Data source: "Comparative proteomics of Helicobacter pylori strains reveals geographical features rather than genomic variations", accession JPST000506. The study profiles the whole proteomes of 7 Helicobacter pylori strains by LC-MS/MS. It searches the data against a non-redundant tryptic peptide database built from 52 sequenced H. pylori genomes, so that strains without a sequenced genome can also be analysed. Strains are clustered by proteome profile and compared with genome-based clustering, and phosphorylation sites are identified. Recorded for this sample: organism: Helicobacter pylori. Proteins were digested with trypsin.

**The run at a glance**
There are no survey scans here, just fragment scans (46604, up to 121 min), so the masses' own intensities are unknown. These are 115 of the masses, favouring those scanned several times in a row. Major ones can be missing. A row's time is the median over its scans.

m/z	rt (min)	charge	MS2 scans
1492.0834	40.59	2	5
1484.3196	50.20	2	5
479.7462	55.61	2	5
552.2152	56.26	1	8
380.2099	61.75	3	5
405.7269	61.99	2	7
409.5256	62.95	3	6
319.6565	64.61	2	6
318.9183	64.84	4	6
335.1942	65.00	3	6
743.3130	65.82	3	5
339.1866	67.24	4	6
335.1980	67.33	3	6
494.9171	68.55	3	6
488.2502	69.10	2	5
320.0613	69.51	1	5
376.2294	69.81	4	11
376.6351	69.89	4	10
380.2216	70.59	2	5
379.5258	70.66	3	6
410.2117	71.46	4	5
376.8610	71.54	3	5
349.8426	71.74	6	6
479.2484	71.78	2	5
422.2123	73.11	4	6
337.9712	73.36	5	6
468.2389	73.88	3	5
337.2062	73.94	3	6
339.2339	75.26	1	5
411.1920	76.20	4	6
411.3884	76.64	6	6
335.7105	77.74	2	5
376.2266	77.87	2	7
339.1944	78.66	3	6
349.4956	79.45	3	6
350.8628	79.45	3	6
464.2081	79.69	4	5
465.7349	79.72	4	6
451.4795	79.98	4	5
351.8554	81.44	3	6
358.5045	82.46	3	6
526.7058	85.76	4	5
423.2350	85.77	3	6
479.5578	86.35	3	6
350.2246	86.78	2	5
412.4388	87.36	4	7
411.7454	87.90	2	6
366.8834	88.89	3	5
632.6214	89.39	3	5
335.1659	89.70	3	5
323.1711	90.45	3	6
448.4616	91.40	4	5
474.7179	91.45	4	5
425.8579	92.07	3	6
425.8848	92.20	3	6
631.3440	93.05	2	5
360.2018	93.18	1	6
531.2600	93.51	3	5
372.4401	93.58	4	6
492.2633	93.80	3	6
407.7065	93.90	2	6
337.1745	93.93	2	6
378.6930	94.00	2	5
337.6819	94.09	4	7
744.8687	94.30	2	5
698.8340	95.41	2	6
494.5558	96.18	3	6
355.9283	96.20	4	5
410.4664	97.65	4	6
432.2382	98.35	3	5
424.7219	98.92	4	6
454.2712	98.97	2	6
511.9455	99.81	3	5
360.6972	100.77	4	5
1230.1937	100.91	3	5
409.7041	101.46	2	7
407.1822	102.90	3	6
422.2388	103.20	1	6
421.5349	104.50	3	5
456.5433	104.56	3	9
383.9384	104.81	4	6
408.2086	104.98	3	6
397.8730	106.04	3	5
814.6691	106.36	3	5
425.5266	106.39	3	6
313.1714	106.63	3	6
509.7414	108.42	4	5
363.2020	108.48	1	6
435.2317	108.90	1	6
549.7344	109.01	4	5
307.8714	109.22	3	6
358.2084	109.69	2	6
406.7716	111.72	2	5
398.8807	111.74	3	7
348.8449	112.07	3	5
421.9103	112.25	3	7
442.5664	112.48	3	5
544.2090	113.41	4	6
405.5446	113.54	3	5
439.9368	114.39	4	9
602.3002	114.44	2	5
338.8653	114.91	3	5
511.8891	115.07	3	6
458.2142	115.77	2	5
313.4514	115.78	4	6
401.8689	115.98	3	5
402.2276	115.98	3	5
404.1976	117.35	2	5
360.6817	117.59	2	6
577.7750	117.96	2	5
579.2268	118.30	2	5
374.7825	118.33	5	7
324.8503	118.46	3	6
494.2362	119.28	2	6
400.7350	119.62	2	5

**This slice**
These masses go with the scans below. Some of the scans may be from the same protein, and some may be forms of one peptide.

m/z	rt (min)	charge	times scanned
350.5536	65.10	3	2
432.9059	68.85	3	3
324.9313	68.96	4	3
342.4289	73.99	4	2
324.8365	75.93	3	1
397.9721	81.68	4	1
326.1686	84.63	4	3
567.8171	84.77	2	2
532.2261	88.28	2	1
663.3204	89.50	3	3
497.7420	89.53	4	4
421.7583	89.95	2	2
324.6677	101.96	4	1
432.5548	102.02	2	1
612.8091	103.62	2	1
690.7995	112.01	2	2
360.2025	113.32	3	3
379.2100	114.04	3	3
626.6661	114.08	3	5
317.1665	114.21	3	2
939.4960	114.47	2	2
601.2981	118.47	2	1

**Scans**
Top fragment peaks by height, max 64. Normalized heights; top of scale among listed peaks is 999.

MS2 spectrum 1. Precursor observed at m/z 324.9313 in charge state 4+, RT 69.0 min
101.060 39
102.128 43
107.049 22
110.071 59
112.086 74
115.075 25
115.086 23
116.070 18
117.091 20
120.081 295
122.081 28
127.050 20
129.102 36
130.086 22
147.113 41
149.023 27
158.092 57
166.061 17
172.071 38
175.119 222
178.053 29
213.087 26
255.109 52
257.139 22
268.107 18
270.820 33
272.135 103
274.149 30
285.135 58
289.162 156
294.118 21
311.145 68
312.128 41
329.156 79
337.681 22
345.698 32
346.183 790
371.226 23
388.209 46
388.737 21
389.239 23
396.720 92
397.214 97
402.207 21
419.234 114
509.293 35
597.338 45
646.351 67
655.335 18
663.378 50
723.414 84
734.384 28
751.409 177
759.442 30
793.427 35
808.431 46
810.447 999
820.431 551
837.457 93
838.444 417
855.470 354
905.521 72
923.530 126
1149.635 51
Sequence: FHRRPGSIGNR (99%)
Source protein: Large ribosomal subunit protein uL3 (rplC, P56031)
Fragment matches: 175.119 y1 | 289.162 y2 | 346.183 y3 | 1149.635 y10 | 285.135 b2 | 597.338 b4 | 751.409 b6 | 838.444 b7 | 158.092 y1-17 | 272.135 y2-17 | 329.156 y3-17 | 734.384 b6-17 | 820.431 b7-18 | 257.139 a2 | 723.414 a6 | 810.447 a7 | 172.071 int. GN | 110.071 immonium H | 112.086 immonium R-17 | 120.081 immonium F

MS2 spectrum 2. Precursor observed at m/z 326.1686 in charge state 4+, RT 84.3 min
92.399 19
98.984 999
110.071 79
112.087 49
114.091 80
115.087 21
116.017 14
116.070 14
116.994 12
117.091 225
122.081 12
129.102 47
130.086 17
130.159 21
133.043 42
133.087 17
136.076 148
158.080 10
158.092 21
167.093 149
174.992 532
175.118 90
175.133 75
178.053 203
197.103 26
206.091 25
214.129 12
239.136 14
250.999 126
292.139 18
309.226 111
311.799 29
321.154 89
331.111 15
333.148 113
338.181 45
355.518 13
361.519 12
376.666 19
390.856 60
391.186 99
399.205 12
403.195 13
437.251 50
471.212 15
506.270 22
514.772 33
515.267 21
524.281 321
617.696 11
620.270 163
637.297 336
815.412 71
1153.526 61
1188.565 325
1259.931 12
Sequence: IC(cam)GRPH(cam)SVYR (70%); else another sequence or form (30%)
Source protein: Small ribosomal subunit protein uS14 (rpsZ, P56021), if the peptide is right
Fragment matches: 175.118 y1 | 338.181 y2 | 437.251 y3 | 524.281 y4 | 815.412 y6 | 514.772 y8(2+) | 1188.565 y9 | 158.092 y1-17 | 321.154 y2-17 | 506.270 y4-18 | 399.205 y6-18(2+) | 471.212 int. C(cam)GRP | 110.071 immonium H | 112.087 immonium R-17 | 133.043 immonium C(cam) | 136.076 immonium Y

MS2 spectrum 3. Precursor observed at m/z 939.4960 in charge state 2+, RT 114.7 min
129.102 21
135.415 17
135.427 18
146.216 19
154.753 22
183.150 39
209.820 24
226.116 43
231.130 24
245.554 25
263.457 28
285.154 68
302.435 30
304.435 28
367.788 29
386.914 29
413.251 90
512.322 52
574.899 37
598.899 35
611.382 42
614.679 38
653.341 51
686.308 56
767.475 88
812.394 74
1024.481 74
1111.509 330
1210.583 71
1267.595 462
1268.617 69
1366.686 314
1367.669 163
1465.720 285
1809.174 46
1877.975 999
Sequence: KNAVVVGVSPDNAQSHQK (90%)
Source protein: Putative peroxiredoxin bcp (bcp, A0ABD7CAH1)
Fragment matches: 812.394 y7 | 1024.481 y9 | 1111.509 y10 | 1210.583 y11 | 1267.595 y12 | 1366.686 y13 | 1465.720 y14 | 413.251 b4 | 512.322 b5 | 611.382 b6 | 767.475 b8 | 129.102 y1-18 | 226.116 b2-17 | 1877.975 prec | 285.154 int. NAV

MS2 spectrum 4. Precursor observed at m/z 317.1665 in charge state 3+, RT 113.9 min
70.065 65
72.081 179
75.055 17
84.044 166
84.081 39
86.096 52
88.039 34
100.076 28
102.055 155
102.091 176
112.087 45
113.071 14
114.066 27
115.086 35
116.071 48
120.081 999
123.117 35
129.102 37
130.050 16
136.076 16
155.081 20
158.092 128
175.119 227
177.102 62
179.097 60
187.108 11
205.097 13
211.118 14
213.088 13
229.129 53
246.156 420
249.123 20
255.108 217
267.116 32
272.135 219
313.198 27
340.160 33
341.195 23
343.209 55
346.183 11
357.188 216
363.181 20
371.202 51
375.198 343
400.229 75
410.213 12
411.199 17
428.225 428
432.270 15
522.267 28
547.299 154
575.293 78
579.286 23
Sequence: DRVGFEAR (99%)
Source protein: Bifunctional DNA-directed RNA polymerase subunit beta-beta' (rpoBC, O25806)
Fragment matches: 175.119 y1 | 246.156 y2 | 375.198 y3 | 522.267 y4 | 579.286 y5 | 272.135 b2 | 371.202 b3 | 428.225 b4 | 575.293 b5 | 158.092 y1-17 | 229.129 y2-17 | 357.188 y3-18 | 179.097 y3-18(2+) | 255.108 b2-17 | 177.102 b3-18(2+) | 410.213 b4-18 | 411.199 b4-17 | 88.039 a1 | 343.209 a3 | 400.229 a4 | 547.299 a5 | 205.097 int. GF | 313.198 int. RVG | 72.081 immonium V | 84.044 immonium E-18 | 102.055 immonium E | 112.087 immonium R-17 | 120.081 immonium F

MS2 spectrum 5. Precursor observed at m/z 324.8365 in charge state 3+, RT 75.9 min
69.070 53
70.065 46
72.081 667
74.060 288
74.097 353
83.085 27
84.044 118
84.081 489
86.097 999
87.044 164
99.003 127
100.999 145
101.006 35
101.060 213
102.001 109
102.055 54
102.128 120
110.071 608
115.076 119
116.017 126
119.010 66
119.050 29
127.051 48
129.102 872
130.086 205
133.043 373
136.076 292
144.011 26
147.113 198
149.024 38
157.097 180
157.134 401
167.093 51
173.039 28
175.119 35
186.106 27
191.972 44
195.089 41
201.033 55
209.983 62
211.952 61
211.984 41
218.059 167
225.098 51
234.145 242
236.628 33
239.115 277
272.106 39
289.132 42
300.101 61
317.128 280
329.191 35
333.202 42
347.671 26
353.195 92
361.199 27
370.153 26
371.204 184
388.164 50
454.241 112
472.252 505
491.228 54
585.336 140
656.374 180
Sequence: C(cam)GVAITHSK (99%)
Source protein: Bifunctional DNA-directed RNA polymerase subunit beta-beta' (rpoBC, O25806)
Fragment matches: 147.113 y1 | 74.060 y1(2+) | 234.145 y2 | 371.204 y3 | 186.106 y3(2+) | 472.252 y4 | 236.628 y4(2+) | 585.336 y5 | 656.374 y6 | 218.059 b2 | 317.128 b3 | 388.164 b4 | 129.102 y1-18 | 130.086 y1-17 | 353.195 y3-18 | 454.241 y4-18 | 370.153 b4-18 | 133.043 a1 | 289.132 a3 | 157.097 int. GV | 225.098 int. HS | 239.115 int. TH | 72.081 immonium V | 84.081 immonium K-17 | 86.097 immonium L/I | 110.071 immonium H

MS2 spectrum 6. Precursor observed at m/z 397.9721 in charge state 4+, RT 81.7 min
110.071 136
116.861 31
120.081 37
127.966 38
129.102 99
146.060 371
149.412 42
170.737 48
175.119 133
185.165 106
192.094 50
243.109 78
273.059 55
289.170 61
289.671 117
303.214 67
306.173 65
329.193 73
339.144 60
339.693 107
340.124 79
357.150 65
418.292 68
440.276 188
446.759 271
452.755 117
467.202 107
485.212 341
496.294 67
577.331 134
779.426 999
Sequence: QNNQIVITTHHKR (99%)
Source protein: Endonuclease MutS2 (mutS2, A0AAE7DUL3)
Fragment matches: 175.119 y1 | 303.214 y2 | 440.276 y3 | 577.331 y4 | 289.170 y4(2+) | 339.693 y5(2+) | 779.426 y6 | 446.759 y7(2+) | 496.294 y8(2+) | 243.109 b2 | 357.150 b3 | 485.212 b4 | 339.144 b3-18 | 340.124 b3-17 | 467.202 b4-18 | 110.071 immonium H

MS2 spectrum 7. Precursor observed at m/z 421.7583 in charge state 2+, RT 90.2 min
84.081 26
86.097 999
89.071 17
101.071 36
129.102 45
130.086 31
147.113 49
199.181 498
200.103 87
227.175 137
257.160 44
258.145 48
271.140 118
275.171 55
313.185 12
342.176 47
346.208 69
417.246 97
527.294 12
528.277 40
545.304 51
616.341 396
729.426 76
Sequence: LLAQAAQK (99%)
Source protein: Chaperone protein DnaK (dnaK, P55994)
Fragment matches: 147.113 y1 | 275.171 y2 | 346.208 y3 | 417.246 y4 | 545.304 y5 | 616.341 y6 | 729.426 y7 | 227.175 b2 | 129.102 y1-18 | 130.086 y1-17 | 257.160 y2-18 | 258.145 y2-17 | 528.277 y5-17 | 199.181 a2 | 200.103 int. AQ | 271.140 int. AQA | 313.185 int. LAQ | 342.176 int. AQAA | 84.081 immonium K-17 | 86.097 immonium L/I | 101.071 immonium Q

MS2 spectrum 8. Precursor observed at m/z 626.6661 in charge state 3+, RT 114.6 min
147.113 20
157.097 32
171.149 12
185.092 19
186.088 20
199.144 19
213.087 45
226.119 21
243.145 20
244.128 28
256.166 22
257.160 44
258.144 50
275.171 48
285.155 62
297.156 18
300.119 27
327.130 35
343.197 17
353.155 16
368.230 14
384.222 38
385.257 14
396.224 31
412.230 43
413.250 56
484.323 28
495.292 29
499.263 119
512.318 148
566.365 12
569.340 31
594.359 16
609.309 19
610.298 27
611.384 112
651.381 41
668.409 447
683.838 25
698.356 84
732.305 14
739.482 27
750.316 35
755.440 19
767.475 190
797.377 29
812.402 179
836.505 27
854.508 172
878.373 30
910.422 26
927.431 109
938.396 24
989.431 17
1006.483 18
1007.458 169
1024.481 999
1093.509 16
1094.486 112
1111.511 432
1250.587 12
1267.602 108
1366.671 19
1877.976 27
The same neutral mass as scan 3, in a different charge state and at about the same time. Recurring here: scan 3's b5, b6, b8, y7, y9, y10, y12 and y13.
Sequence: KNAVVVGVSPDNAQSHQK (99%)
Source protein: Putative peroxiredoxin bcp (bcp, A0ABD7CAH1)
Fragment matches: 147.113 y1 | 275.171 y2 | 412.230 y3 | 499.263 y4 | 698.356 y6 | 812.402 y7 | 927.431 y8 | 1024.481 y9 | 1111.511 y10 | 1267.602 y12 | 1366.671 y13 | 683.838 y13(2+) | 243.145 b2 | 413.250 b4 | 512.318 b5 | 611.384 b6 | 668.409 b7 | 767.475 b8 | 854.508 b9 | 257.160 y2-18 | 258.144 y2-17 | 609.309 y5-18 | 610.298 y5-17 | 1007.458 y9-17 | 1093.509 y10-18 | 1094.486 y10-17 | 226.119 b2-17 | 297.156 b3-17 | 396.224 b4-17 | 495.292 b5-17 | 594.359 b6-17 | 651.381 b7-17 | 836.505 b9-18 | 385.257 a4 | 484.323 a5 | 739.482 a8 | 1877.976 prec | 157.097 int. VG | 171.149 int. VV-28 | 185.092 int. SP | 186.088 int. NA | 199.144 int. VV | 213.087 int. PD | 244.128 int. GVS | 256.166 int. VVG | 285.155 int. NAV | 300.119 int. SPD | 327.130 int. PDN | 343.197 int. VGVS | 353.155 int. QSH | 384.222 int. NAVV

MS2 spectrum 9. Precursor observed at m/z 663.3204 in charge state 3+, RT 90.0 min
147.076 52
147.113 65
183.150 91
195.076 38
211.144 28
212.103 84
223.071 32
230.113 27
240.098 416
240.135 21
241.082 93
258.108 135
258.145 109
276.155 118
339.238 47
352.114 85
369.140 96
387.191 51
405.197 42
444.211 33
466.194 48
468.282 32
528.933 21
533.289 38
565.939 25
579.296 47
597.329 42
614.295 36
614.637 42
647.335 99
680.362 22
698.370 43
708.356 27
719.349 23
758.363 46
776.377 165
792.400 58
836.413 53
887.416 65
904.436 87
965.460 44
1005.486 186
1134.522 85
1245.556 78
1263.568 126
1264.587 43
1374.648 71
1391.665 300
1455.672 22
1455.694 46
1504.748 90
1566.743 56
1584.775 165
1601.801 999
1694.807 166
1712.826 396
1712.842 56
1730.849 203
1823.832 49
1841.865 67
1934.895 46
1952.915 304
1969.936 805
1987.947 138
Sequence: EQEPIKEETQENKEEK (99%)
Source protein: a variant or close relative of Poly E-rich protein (HG562_01865, A0AAE7P663)
Fragment matches: 147.113 y1 | 276.155 y2 | 405.197 y3 | 533.289 y4 | 647.335 y5 | 776.377 y6 | 904.436 y7 | 1005.486 y8 | 1134.522 y9 | 1263.568 y10 | 1391.665 y11 | 1504.748 y12 | 1601.801 y13 | 1730.849 y14 | 258.108 b2 | 1455.672 b12 | 258.145 y2-18 | 387.191 y3-18 | 758.363 y6-18 | 887.416 y7-17 | 444.211 y7-17(2+) | 1245.556 y10-18 | 1374.648 y11-17 | 1584.775 y13-17 | 792.400 y13-18(2+) | 240.098 b2-18 | 241.082 b2-17 | 369.140 b3-18 | 466.194 b4-18 | 708.356 b6-17 | 836.413 b7-18 | 965.460 b8-18 | 1823.832 b15-18 | 230.113 a2 | 1987.947 prec | 183.150 int. PI-28 | 211.144 int. PI | 339.238 int. PIK | 468.282 int. EPIK | 698.370 int. PIKEET

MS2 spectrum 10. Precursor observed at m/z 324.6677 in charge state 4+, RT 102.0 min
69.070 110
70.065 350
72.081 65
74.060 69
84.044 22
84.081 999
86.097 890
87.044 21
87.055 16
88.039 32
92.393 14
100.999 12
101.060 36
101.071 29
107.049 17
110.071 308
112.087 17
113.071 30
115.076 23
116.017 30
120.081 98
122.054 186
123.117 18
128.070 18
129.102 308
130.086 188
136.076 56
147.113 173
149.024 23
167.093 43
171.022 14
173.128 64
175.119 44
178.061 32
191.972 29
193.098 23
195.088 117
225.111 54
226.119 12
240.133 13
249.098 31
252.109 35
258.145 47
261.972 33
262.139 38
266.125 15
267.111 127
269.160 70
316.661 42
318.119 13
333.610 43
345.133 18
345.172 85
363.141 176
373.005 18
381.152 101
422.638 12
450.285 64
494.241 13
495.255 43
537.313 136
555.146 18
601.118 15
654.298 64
Sequence: HENIIGHGYQK (99%)
Source protein: a variant or close relative of Malate:quinone oxidoreductase (mqo, O24913)
Fragment matches: 147.113 y1 | 74.060 y1(2+) | 495.255 y4 | 316.661 y5(2+) | 345.172 y6(2+) | 267.111 b2 | 381.152 b3 | 494.241 b4 | 129.102 y1-18 | 130.086 y1-17 | 258.145 y2-17 | 249.098 b2-18 | 363.141 b3-18 | 167.093 int. GH-28 | 195.088 int. GH | 252.109 int. GHG | 84.044 immonium E-18 | 84.081 immonium K-17 | 86.097 immonium L/I | 87.055 immonium N | 101.071 immonium Q | 110.071 immonium H | 136.076 immonium Y

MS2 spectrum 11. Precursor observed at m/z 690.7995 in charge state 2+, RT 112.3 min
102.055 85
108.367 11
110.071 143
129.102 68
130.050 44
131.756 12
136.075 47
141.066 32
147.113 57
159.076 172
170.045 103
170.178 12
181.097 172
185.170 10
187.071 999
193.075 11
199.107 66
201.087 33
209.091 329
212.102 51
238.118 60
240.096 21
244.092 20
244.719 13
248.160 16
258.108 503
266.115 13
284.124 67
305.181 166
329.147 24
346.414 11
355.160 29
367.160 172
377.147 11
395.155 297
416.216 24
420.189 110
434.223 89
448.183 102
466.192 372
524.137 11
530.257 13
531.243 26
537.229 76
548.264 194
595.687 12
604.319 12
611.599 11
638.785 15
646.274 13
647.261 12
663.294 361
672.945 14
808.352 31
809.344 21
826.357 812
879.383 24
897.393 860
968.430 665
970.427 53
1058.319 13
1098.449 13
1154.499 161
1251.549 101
Sequence: EPGEAAYDNEGTK (99%)
Source protein: Bifunctional DNA-directed RNA polymerase subunit beta-beta' (rpoBC, O25806)
Fragment matches: 147.113 y1 | 248.160 y2 | 305.181 y3 | 434.223 y4 | 548.264 y5 | 663.294 y6 | 826.357 y7 | 897.393 y8 | 968.430 y9 | 1154.499 y11 | 1251.549 y12 | 284.124 b3 | 129.102 y1-18 | 416.216 y4-18 | 530.257 y5-18 | 531.243 y5-17 | 808.352 y7-18 | 879.383 y8-18 | 209.091 b2-18 | 266.115 b3-18 | 395.155 b4-18 | 466.192 b5-18 | 537.229 b6-18 | 102.055 a1 | 199.107 a2 | 141.066 int. GT-18 | 159.076 int. GT | 187.071 int. GE | 201.087 int. EA | 240.096 int. GEA-18 | 244.092 int. NE | 258.108 int. GEA | 329.147 int. GEAA | 355.160 int. PGEA | 136.075 immonium Y

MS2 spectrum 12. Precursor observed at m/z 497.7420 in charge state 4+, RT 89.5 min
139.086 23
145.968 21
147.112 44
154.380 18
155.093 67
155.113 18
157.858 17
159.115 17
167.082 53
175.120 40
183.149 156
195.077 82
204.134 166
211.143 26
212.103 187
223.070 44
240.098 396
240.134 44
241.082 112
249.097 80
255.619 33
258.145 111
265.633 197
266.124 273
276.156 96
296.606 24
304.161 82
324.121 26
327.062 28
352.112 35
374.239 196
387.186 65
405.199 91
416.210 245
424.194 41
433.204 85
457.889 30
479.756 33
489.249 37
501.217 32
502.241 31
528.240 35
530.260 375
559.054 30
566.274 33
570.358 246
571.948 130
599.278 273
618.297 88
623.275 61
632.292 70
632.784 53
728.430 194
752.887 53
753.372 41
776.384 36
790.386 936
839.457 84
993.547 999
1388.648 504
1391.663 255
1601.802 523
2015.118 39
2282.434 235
The same neutral mass as scan 9, at another charge and at about the same time. Shared peaks include scan 9's y1, y2, y3, y6, y11 and y13.
Sequence: EQEPIKEETQENKEEK (99%)
Source protein: a variant or close relative of Poly E-rich protein (HG562_01865, A0AAE7P663)
Fragment matches: 147.112 y1 | 276.156 y2 | 405.199 y3 | 776.384 y6 | 632.292 y10(2+) | 1391.663 y11 | 752.887 y12(2+) | 1601.802 y13 | 258.145 y2-18 | 387.186 y3-18 | 623.275 y10-18(2+) | 240.098 b2-18 | 241.082 b2-17

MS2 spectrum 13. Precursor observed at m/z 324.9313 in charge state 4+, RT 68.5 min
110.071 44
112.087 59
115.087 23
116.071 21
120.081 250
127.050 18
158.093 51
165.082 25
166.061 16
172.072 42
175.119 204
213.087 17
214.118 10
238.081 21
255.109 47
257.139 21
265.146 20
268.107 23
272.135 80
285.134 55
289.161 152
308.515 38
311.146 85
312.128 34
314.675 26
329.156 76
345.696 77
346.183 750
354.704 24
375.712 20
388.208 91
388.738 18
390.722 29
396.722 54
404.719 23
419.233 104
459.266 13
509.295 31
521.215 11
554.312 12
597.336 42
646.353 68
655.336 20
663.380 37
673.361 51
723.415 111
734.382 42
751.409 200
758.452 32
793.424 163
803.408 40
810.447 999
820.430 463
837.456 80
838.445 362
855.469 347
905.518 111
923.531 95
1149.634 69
The same precursor as scan 1. Shared peaks include scan 1's b2, b4, b6, b7, y1, y2, y3 and y10.
Sequence: FHRRPGSIGNR (99%)
Source protein: Large ribosomal subunit protein uL3 (rplC, P56031)
Fragment matches: 175.119 y1 | 289.161 y2 | 346.183 y3 | 459.266 y4 | 1149.634 y10 | 285.134 b2 | 597.336 b4 | 751.409 b6 | 838.445 b7 | 158.093 y1-17 | 272.135 y2-17 | 329.156 y3-17 | 165.082 y3-17(2+) | 734.382 b6-17 | 820.430 b7-18 | 257.139 a2 | 723.415 a6 | 810.447 a7 | 172.072 int. GN | 110.071 immonium H | 112.087 immonium R-17 | 120.081 immonium F

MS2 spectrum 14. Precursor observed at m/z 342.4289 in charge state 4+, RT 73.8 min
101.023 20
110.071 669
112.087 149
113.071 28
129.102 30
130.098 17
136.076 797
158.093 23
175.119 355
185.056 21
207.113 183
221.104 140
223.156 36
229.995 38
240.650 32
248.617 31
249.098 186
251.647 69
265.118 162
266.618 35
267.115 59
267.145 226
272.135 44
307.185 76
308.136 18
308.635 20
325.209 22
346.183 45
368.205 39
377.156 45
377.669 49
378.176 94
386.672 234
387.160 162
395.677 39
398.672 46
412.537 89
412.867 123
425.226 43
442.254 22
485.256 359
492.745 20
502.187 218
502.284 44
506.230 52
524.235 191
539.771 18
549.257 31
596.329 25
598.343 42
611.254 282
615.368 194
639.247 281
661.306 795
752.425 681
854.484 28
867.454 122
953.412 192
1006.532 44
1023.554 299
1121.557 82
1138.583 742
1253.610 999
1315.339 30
Sequence: IDDRDHLGNRR (99%)
Source protein: Bifunctional DNA-directed RNA polymerase subunit beta-beta' (rpoBC, O25806)
Fragment matches: 175.119 y1 | 502.284 y4 | 251.647 y4(2+) | 615.368 y5 | 752.425 y6 | 867.454 y7 | 1023.554 y8 | 1138.583 y9 | 1253.610 y10 | 158.093 y1-17 | 485.256 y4-17 | 598.343 y5-17 | 368.205 y6-17(2+) | 425.226 y7-18(2+) | 1006.532 y8-17 | 1121.557 y9-17 | 272.135 int. DR | 387.160 int. DDR | 502.187 int. DDRD | 110.071 immonium H | 112.087 immonium R-17

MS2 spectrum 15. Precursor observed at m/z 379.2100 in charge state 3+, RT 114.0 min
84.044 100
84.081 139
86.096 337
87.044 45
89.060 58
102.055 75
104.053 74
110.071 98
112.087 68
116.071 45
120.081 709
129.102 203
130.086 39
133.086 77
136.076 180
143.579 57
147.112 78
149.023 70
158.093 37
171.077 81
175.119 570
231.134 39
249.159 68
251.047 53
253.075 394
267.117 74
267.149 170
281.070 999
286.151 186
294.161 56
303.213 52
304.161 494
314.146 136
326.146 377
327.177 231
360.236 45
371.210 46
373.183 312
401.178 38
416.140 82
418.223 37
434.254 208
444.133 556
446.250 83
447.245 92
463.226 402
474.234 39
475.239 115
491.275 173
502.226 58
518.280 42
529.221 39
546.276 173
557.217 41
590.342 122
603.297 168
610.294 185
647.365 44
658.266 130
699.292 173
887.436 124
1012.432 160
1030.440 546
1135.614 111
Sequence: unknown

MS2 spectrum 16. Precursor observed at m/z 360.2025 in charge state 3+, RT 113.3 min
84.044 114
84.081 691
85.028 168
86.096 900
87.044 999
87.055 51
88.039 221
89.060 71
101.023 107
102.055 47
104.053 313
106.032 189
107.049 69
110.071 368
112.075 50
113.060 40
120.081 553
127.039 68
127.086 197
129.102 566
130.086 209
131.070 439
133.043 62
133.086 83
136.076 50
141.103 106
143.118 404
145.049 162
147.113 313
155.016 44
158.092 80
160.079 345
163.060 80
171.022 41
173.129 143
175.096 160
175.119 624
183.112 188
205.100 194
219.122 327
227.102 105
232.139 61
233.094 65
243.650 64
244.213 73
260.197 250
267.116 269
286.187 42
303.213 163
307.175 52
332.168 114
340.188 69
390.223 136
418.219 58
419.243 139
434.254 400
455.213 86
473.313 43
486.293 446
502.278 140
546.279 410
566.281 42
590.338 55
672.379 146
Sequence: GRGFAGVMKR (99%)
Source protein: Large ribosomal subunit protein uL3 (rplC, P56031)
Fragment matches: 175.119 y1 | 303.213 y2 | 434.254 y3 | 590.338 y5 | 418.219 b4 | 546.279 b6 | 158.092 y1-17 | 286.187 y2-17 | 390.223 a4 | 84.081 immonium K-17 | 104.053 immonium M | 120.081 immonium F

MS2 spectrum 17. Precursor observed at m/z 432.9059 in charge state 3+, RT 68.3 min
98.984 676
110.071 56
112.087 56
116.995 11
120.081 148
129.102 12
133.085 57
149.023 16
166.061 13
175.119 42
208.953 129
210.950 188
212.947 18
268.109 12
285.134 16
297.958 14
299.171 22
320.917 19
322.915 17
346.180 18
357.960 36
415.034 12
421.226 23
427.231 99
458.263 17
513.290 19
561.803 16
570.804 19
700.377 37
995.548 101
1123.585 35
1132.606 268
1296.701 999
Same neutral mass as scan 1, in a different charge state. Recurring here: that scan's b2, y1 and y3.
Sequence: FHRRPGSIGNR (90%)
Source protein: Large ribosomal subunit protein uL3 (rplC, P56031)
Fragment matches: 175.119 y1 | 346.180 y3 | 700.377 y7 | 285.134 b2 | 299.171 b4(2+) | 561.803 b10(2+) | 995.548 y9-17 | 1132.606 y10-17 | 427.231 prec-17(3+) | 1296.701 prec | 110.071 immonium H | 112.087 immonium R-17 | 120.081 immonium F

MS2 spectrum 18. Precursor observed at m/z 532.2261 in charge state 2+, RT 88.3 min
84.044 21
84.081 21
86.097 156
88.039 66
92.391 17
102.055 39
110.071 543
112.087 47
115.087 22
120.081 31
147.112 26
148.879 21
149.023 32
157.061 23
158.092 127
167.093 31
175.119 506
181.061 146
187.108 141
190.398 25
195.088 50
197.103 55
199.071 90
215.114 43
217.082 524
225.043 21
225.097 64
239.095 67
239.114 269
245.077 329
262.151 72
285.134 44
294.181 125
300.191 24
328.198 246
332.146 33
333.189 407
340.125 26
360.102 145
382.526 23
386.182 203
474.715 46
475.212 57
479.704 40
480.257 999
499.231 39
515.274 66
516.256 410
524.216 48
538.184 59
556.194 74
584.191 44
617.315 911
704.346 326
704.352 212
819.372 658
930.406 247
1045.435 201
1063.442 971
Sequence: DEDSHFASR (99%)
Source protein: Chaperone protein HtpG (htpG, P56116)
Fragment matches: 175.119 y1 | 262.151 y2 | 333.189 y3 | 480.257 y4 | 617.315 y5 | 704.346 y6 | 819.372 y7 | 474.715 y8(2+) | 245.077 b2 | 360.102 b3 | 584.191 b5 | 158.092 y1-17 | 930.406 y8-18 | 88.039 a1 | 217.082 a2 | 1063.442 prec | 197.103 int. SH-28 | 225.097 int. SH | 285.134 int. HF | 340.125 int. DSH | 84.044 immonium E-18 | 102.055 immonium E | 110.071 immonium H | 112.087 immonium R-17 | 120.081 immonium F

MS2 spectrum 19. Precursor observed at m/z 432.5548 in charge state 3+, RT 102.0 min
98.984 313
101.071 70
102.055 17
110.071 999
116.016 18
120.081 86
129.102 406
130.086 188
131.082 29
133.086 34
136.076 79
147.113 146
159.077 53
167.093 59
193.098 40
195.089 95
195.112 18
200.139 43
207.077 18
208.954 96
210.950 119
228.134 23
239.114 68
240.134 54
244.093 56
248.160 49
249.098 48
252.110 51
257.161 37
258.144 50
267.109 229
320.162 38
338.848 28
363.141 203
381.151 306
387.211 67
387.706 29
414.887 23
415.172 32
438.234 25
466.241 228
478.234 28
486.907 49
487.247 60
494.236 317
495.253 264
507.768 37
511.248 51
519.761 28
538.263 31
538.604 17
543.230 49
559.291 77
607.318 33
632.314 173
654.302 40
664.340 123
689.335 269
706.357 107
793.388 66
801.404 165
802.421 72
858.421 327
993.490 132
The same neutral mass as scan 10, at another charge and at about the same time. Shared peaks include that scan's b2, b3, b4, y1 and y4.
Sequence: HENIIGHGYQK (99%)
Source protein: a variant or close relative of Malate:quinone oxidoreductase (mqo, O24913)
Fragment matches: 147.113 y1 | 438.234 y3 | 495.253 y4 | 632.314 y5 | 689.335 y6 | 802.421 y7 | 267.109 b2 | 381.151 b3 | 494.236 b4 | 607.318 b5 | 664.340 b6 | 801.404 b7 | 858.421 b8 | 511.248 b9(2+) | 129.102 y1-18 | 130.086 y1-17 | 257.161 y2-18 | 258.144 y2-17 | 478.234 y4-17 | 249.098 b2-18 | 363.141 b3-18 | 239.114 a2 | 466.241 a4 | 167.093 int. GH-28 | 195.089 int. GH | 200.139 int. NI-28 | 228.134 int. NI | 244.093 int. EN | 252.110 int. GHG | 415.172 int. GHGY | 101.071 immonium Q | 102.055 immonium E | 110.071 immonium H | 136.076 immonium Y

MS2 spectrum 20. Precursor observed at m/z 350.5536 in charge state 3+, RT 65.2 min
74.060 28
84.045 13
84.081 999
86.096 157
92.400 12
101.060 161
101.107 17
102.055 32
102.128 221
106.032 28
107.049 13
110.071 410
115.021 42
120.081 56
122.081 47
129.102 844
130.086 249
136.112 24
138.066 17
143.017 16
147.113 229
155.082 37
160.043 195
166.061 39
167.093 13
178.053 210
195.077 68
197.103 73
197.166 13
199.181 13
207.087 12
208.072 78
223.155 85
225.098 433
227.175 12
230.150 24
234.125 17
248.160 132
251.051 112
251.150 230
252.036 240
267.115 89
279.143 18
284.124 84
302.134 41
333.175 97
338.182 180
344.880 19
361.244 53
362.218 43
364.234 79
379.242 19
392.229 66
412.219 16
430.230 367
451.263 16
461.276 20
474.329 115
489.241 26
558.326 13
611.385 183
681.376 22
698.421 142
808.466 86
Sequence: KLHLKPGEK (99%)
Source protein: Cyclopropane fatty acid synthase (cfaS, A0AAW8XGQ5)
Fragment matches: 147.113 y1 | 74.060 y1(2+) | 333.175 y3 | 167.093 y3(2+) | 430.230 y4 | 558.326 y5 | 808.466 y7 | 461.276 y8(2+) | 379.242 b3 | 129.102 y1-18 | 130.086 y1-17 | 412.219 y4-18 | 362.218 b3-17 | 101.107 a1 | 344.880 prec-17(3+) | 284.124 int. PGE | 364.234 int. LHL | 84.045 immonium E-18 | 84.081 immonium K-17 | 86.096 immonium L/I | 102.055 immonium E | 110.071 immonium H

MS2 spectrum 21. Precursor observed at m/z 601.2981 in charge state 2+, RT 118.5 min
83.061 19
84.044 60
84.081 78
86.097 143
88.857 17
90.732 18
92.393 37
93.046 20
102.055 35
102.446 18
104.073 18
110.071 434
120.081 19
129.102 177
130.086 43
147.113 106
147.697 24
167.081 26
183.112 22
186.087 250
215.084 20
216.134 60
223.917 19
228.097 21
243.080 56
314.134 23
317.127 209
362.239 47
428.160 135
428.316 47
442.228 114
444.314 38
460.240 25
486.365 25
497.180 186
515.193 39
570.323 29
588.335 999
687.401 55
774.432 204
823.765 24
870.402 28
Sequence: (pyro)-QMGQSVPESKK (99%)
Source protein: Chaperone protein HtpG (htpG, P56116)
Fragment matches: 147.113 y1 | 362.239 y3 | 588.335 y5 | 687.401 y6 | 774.432 y7 | 243.080 b2 | 428.160 b4 | 515.193 b5 | 129.102 y1-18 | 130.086 y1-17 | 570.323 y5-18 | 497.180 b5-18 | 84.044 a1 | 215.084 a2 | 186.087 int. GQ | 216.134 int. SK | 314.134 int. PES | 317.127 int. MGQ | 442.228 int. PESK | 84.081 immonium K-17 | 102.055 immonium E

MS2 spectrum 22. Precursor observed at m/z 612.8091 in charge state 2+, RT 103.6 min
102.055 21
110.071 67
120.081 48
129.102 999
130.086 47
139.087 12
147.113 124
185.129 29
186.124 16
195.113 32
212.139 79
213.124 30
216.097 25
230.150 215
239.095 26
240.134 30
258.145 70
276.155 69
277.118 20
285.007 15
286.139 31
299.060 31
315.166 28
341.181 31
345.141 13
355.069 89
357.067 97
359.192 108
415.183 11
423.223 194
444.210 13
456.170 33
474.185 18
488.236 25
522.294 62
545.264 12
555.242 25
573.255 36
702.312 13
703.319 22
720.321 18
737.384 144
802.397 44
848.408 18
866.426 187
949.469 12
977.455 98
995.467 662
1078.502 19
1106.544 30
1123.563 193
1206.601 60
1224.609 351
Sequence: TKEESQVFEK (99%)
Source protein: a variant or close relative of Phosphoenolpyruvate synthase (ppsA, P56070)
Fragment matches: 147.113 y1 | 276.155 y2 | 423.223 y3 | 522.294 y4 | 737.384 y6 | 866.426 y7 | 995.467 y8 | 1123.563 y9 | 230.150 b2 | 359.192 b3 | 488.236 b4 | 703.319 b6 | 802.397 b7 | 949.469 b8 | 1078.502 b9 | 129.102 y1-18 | 130.086 y1-17 | 258.145 y2-18 | 848.408 y7-18 | 977.455 y8-18 | 1106.544 y9-17 | 212.139 b2-18 | 213.124 b2-17 | 341.181 b3-18 | 1224.609 prec | 216.097 int. SQ | 277.118 int. FE | 315.166 int. SQV | 345.141 int. ESQ | 444.210 int. ESQV | 474.185 int. EESQ | 102.055 immonium E | 120.081 immonium F

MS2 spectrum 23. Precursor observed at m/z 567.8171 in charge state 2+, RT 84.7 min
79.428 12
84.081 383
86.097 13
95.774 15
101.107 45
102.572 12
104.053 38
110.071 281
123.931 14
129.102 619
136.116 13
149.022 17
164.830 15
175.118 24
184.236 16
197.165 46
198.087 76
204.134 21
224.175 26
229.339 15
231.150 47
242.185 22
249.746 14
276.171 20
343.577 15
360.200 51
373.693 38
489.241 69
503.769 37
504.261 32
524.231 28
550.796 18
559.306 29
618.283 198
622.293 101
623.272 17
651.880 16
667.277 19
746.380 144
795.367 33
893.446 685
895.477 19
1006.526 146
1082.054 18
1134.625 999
Sequence: KLFKEENAR (99%)
Source protein: Bifunctional DNA-directed RNA polymerase subunit beta-beta' (rpoBC, O25806)
Fragment matches: 175.118 y1 | 360.200 y3 | 489.241 y4 | 618.283 y5 | 746.380 y6 | 373.693 y6(2+) | 893.446 y7 | 1006.526 y8 | 503.769 y8(2+) | 242.185 b2 | 224.175 b2-18 | 101.107 a1 | 559.306 prec-17(2+) | 1134.625 prec | 84.081 immonium K-17 | 86.097 immonium L/I

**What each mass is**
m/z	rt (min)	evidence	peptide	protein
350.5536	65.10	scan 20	KLHLKPGEK	cfaS
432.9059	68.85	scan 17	FHRRPGSIGNR	rplC
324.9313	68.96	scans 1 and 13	FHRRPGSIGNR	rplC
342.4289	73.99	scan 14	IDDRDHLGNRR	rpoBC
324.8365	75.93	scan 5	C(cam)GVAITHSK	rpoBC
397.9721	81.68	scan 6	QNNQIVITTHHKR	mutS2
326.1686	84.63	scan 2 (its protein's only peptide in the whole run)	IC(cam)GRPH(cam)SVYR (uncertain)	rpsZ, if the peptide is right (rests on one peptide)
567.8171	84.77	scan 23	KLFKEENAR	rpoBC
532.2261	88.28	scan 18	DEDSHFASR	htpG
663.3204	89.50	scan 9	EQEPIKEETQENKEEK	a variant or close relative of Poly E-rich protein (A0AAE7P663)
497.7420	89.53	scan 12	EQEPIKEETQENKEEK	a variant or close relative of Poly E-rich protein (A0AAE7P663)
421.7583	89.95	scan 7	LLAQAAQK	dnaK
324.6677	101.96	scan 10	HENIIGHGYQK	a variant or close relative of mqo
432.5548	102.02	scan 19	HENIIGHGYQK	a variant or close relative of mqo
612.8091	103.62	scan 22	TKEESQVFEK	a variant or close relative of ppsA
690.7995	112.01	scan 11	EPGEAAYDNEGTK	rpoBC
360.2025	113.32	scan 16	GRGFAGVMKR	rplC
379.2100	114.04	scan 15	unlabelled	-
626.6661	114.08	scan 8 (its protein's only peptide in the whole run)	KNAVVVGVSPDNAQSHQK	bcp (rests on one peptide)
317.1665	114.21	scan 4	DRVGFEAR	rpoBC
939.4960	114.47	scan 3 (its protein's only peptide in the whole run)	KNAVVVGVSPDNAQSHQK	bcp (rests on one peptide)
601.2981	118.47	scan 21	(pyro)-QMGQSVPESKK	htpG

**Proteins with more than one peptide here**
- Scans 1, 13, 16 and 17: 2 peptides of Large ribosomal subunit protein uL3 (rplC, P56031). These scans cover residues 102-111 and 125-135 of its 191 residues.
- Scans 4, 5, 11, 14 and 23: 5 peptides of Bifunctional DNA-directed RNA polymerase subunit beta-beta' (rpoBC, O25806). These scans cover residues 454-464, 555-562, 1468-1476, 1528-1540 and 2793-2801 of its 2890 residues.
- Scans 18 and 21: 2 peptides of Chaperone protein HtpG (htpG, P56116). These scans cover residues 179-187 and 551-561 of its 621 residues.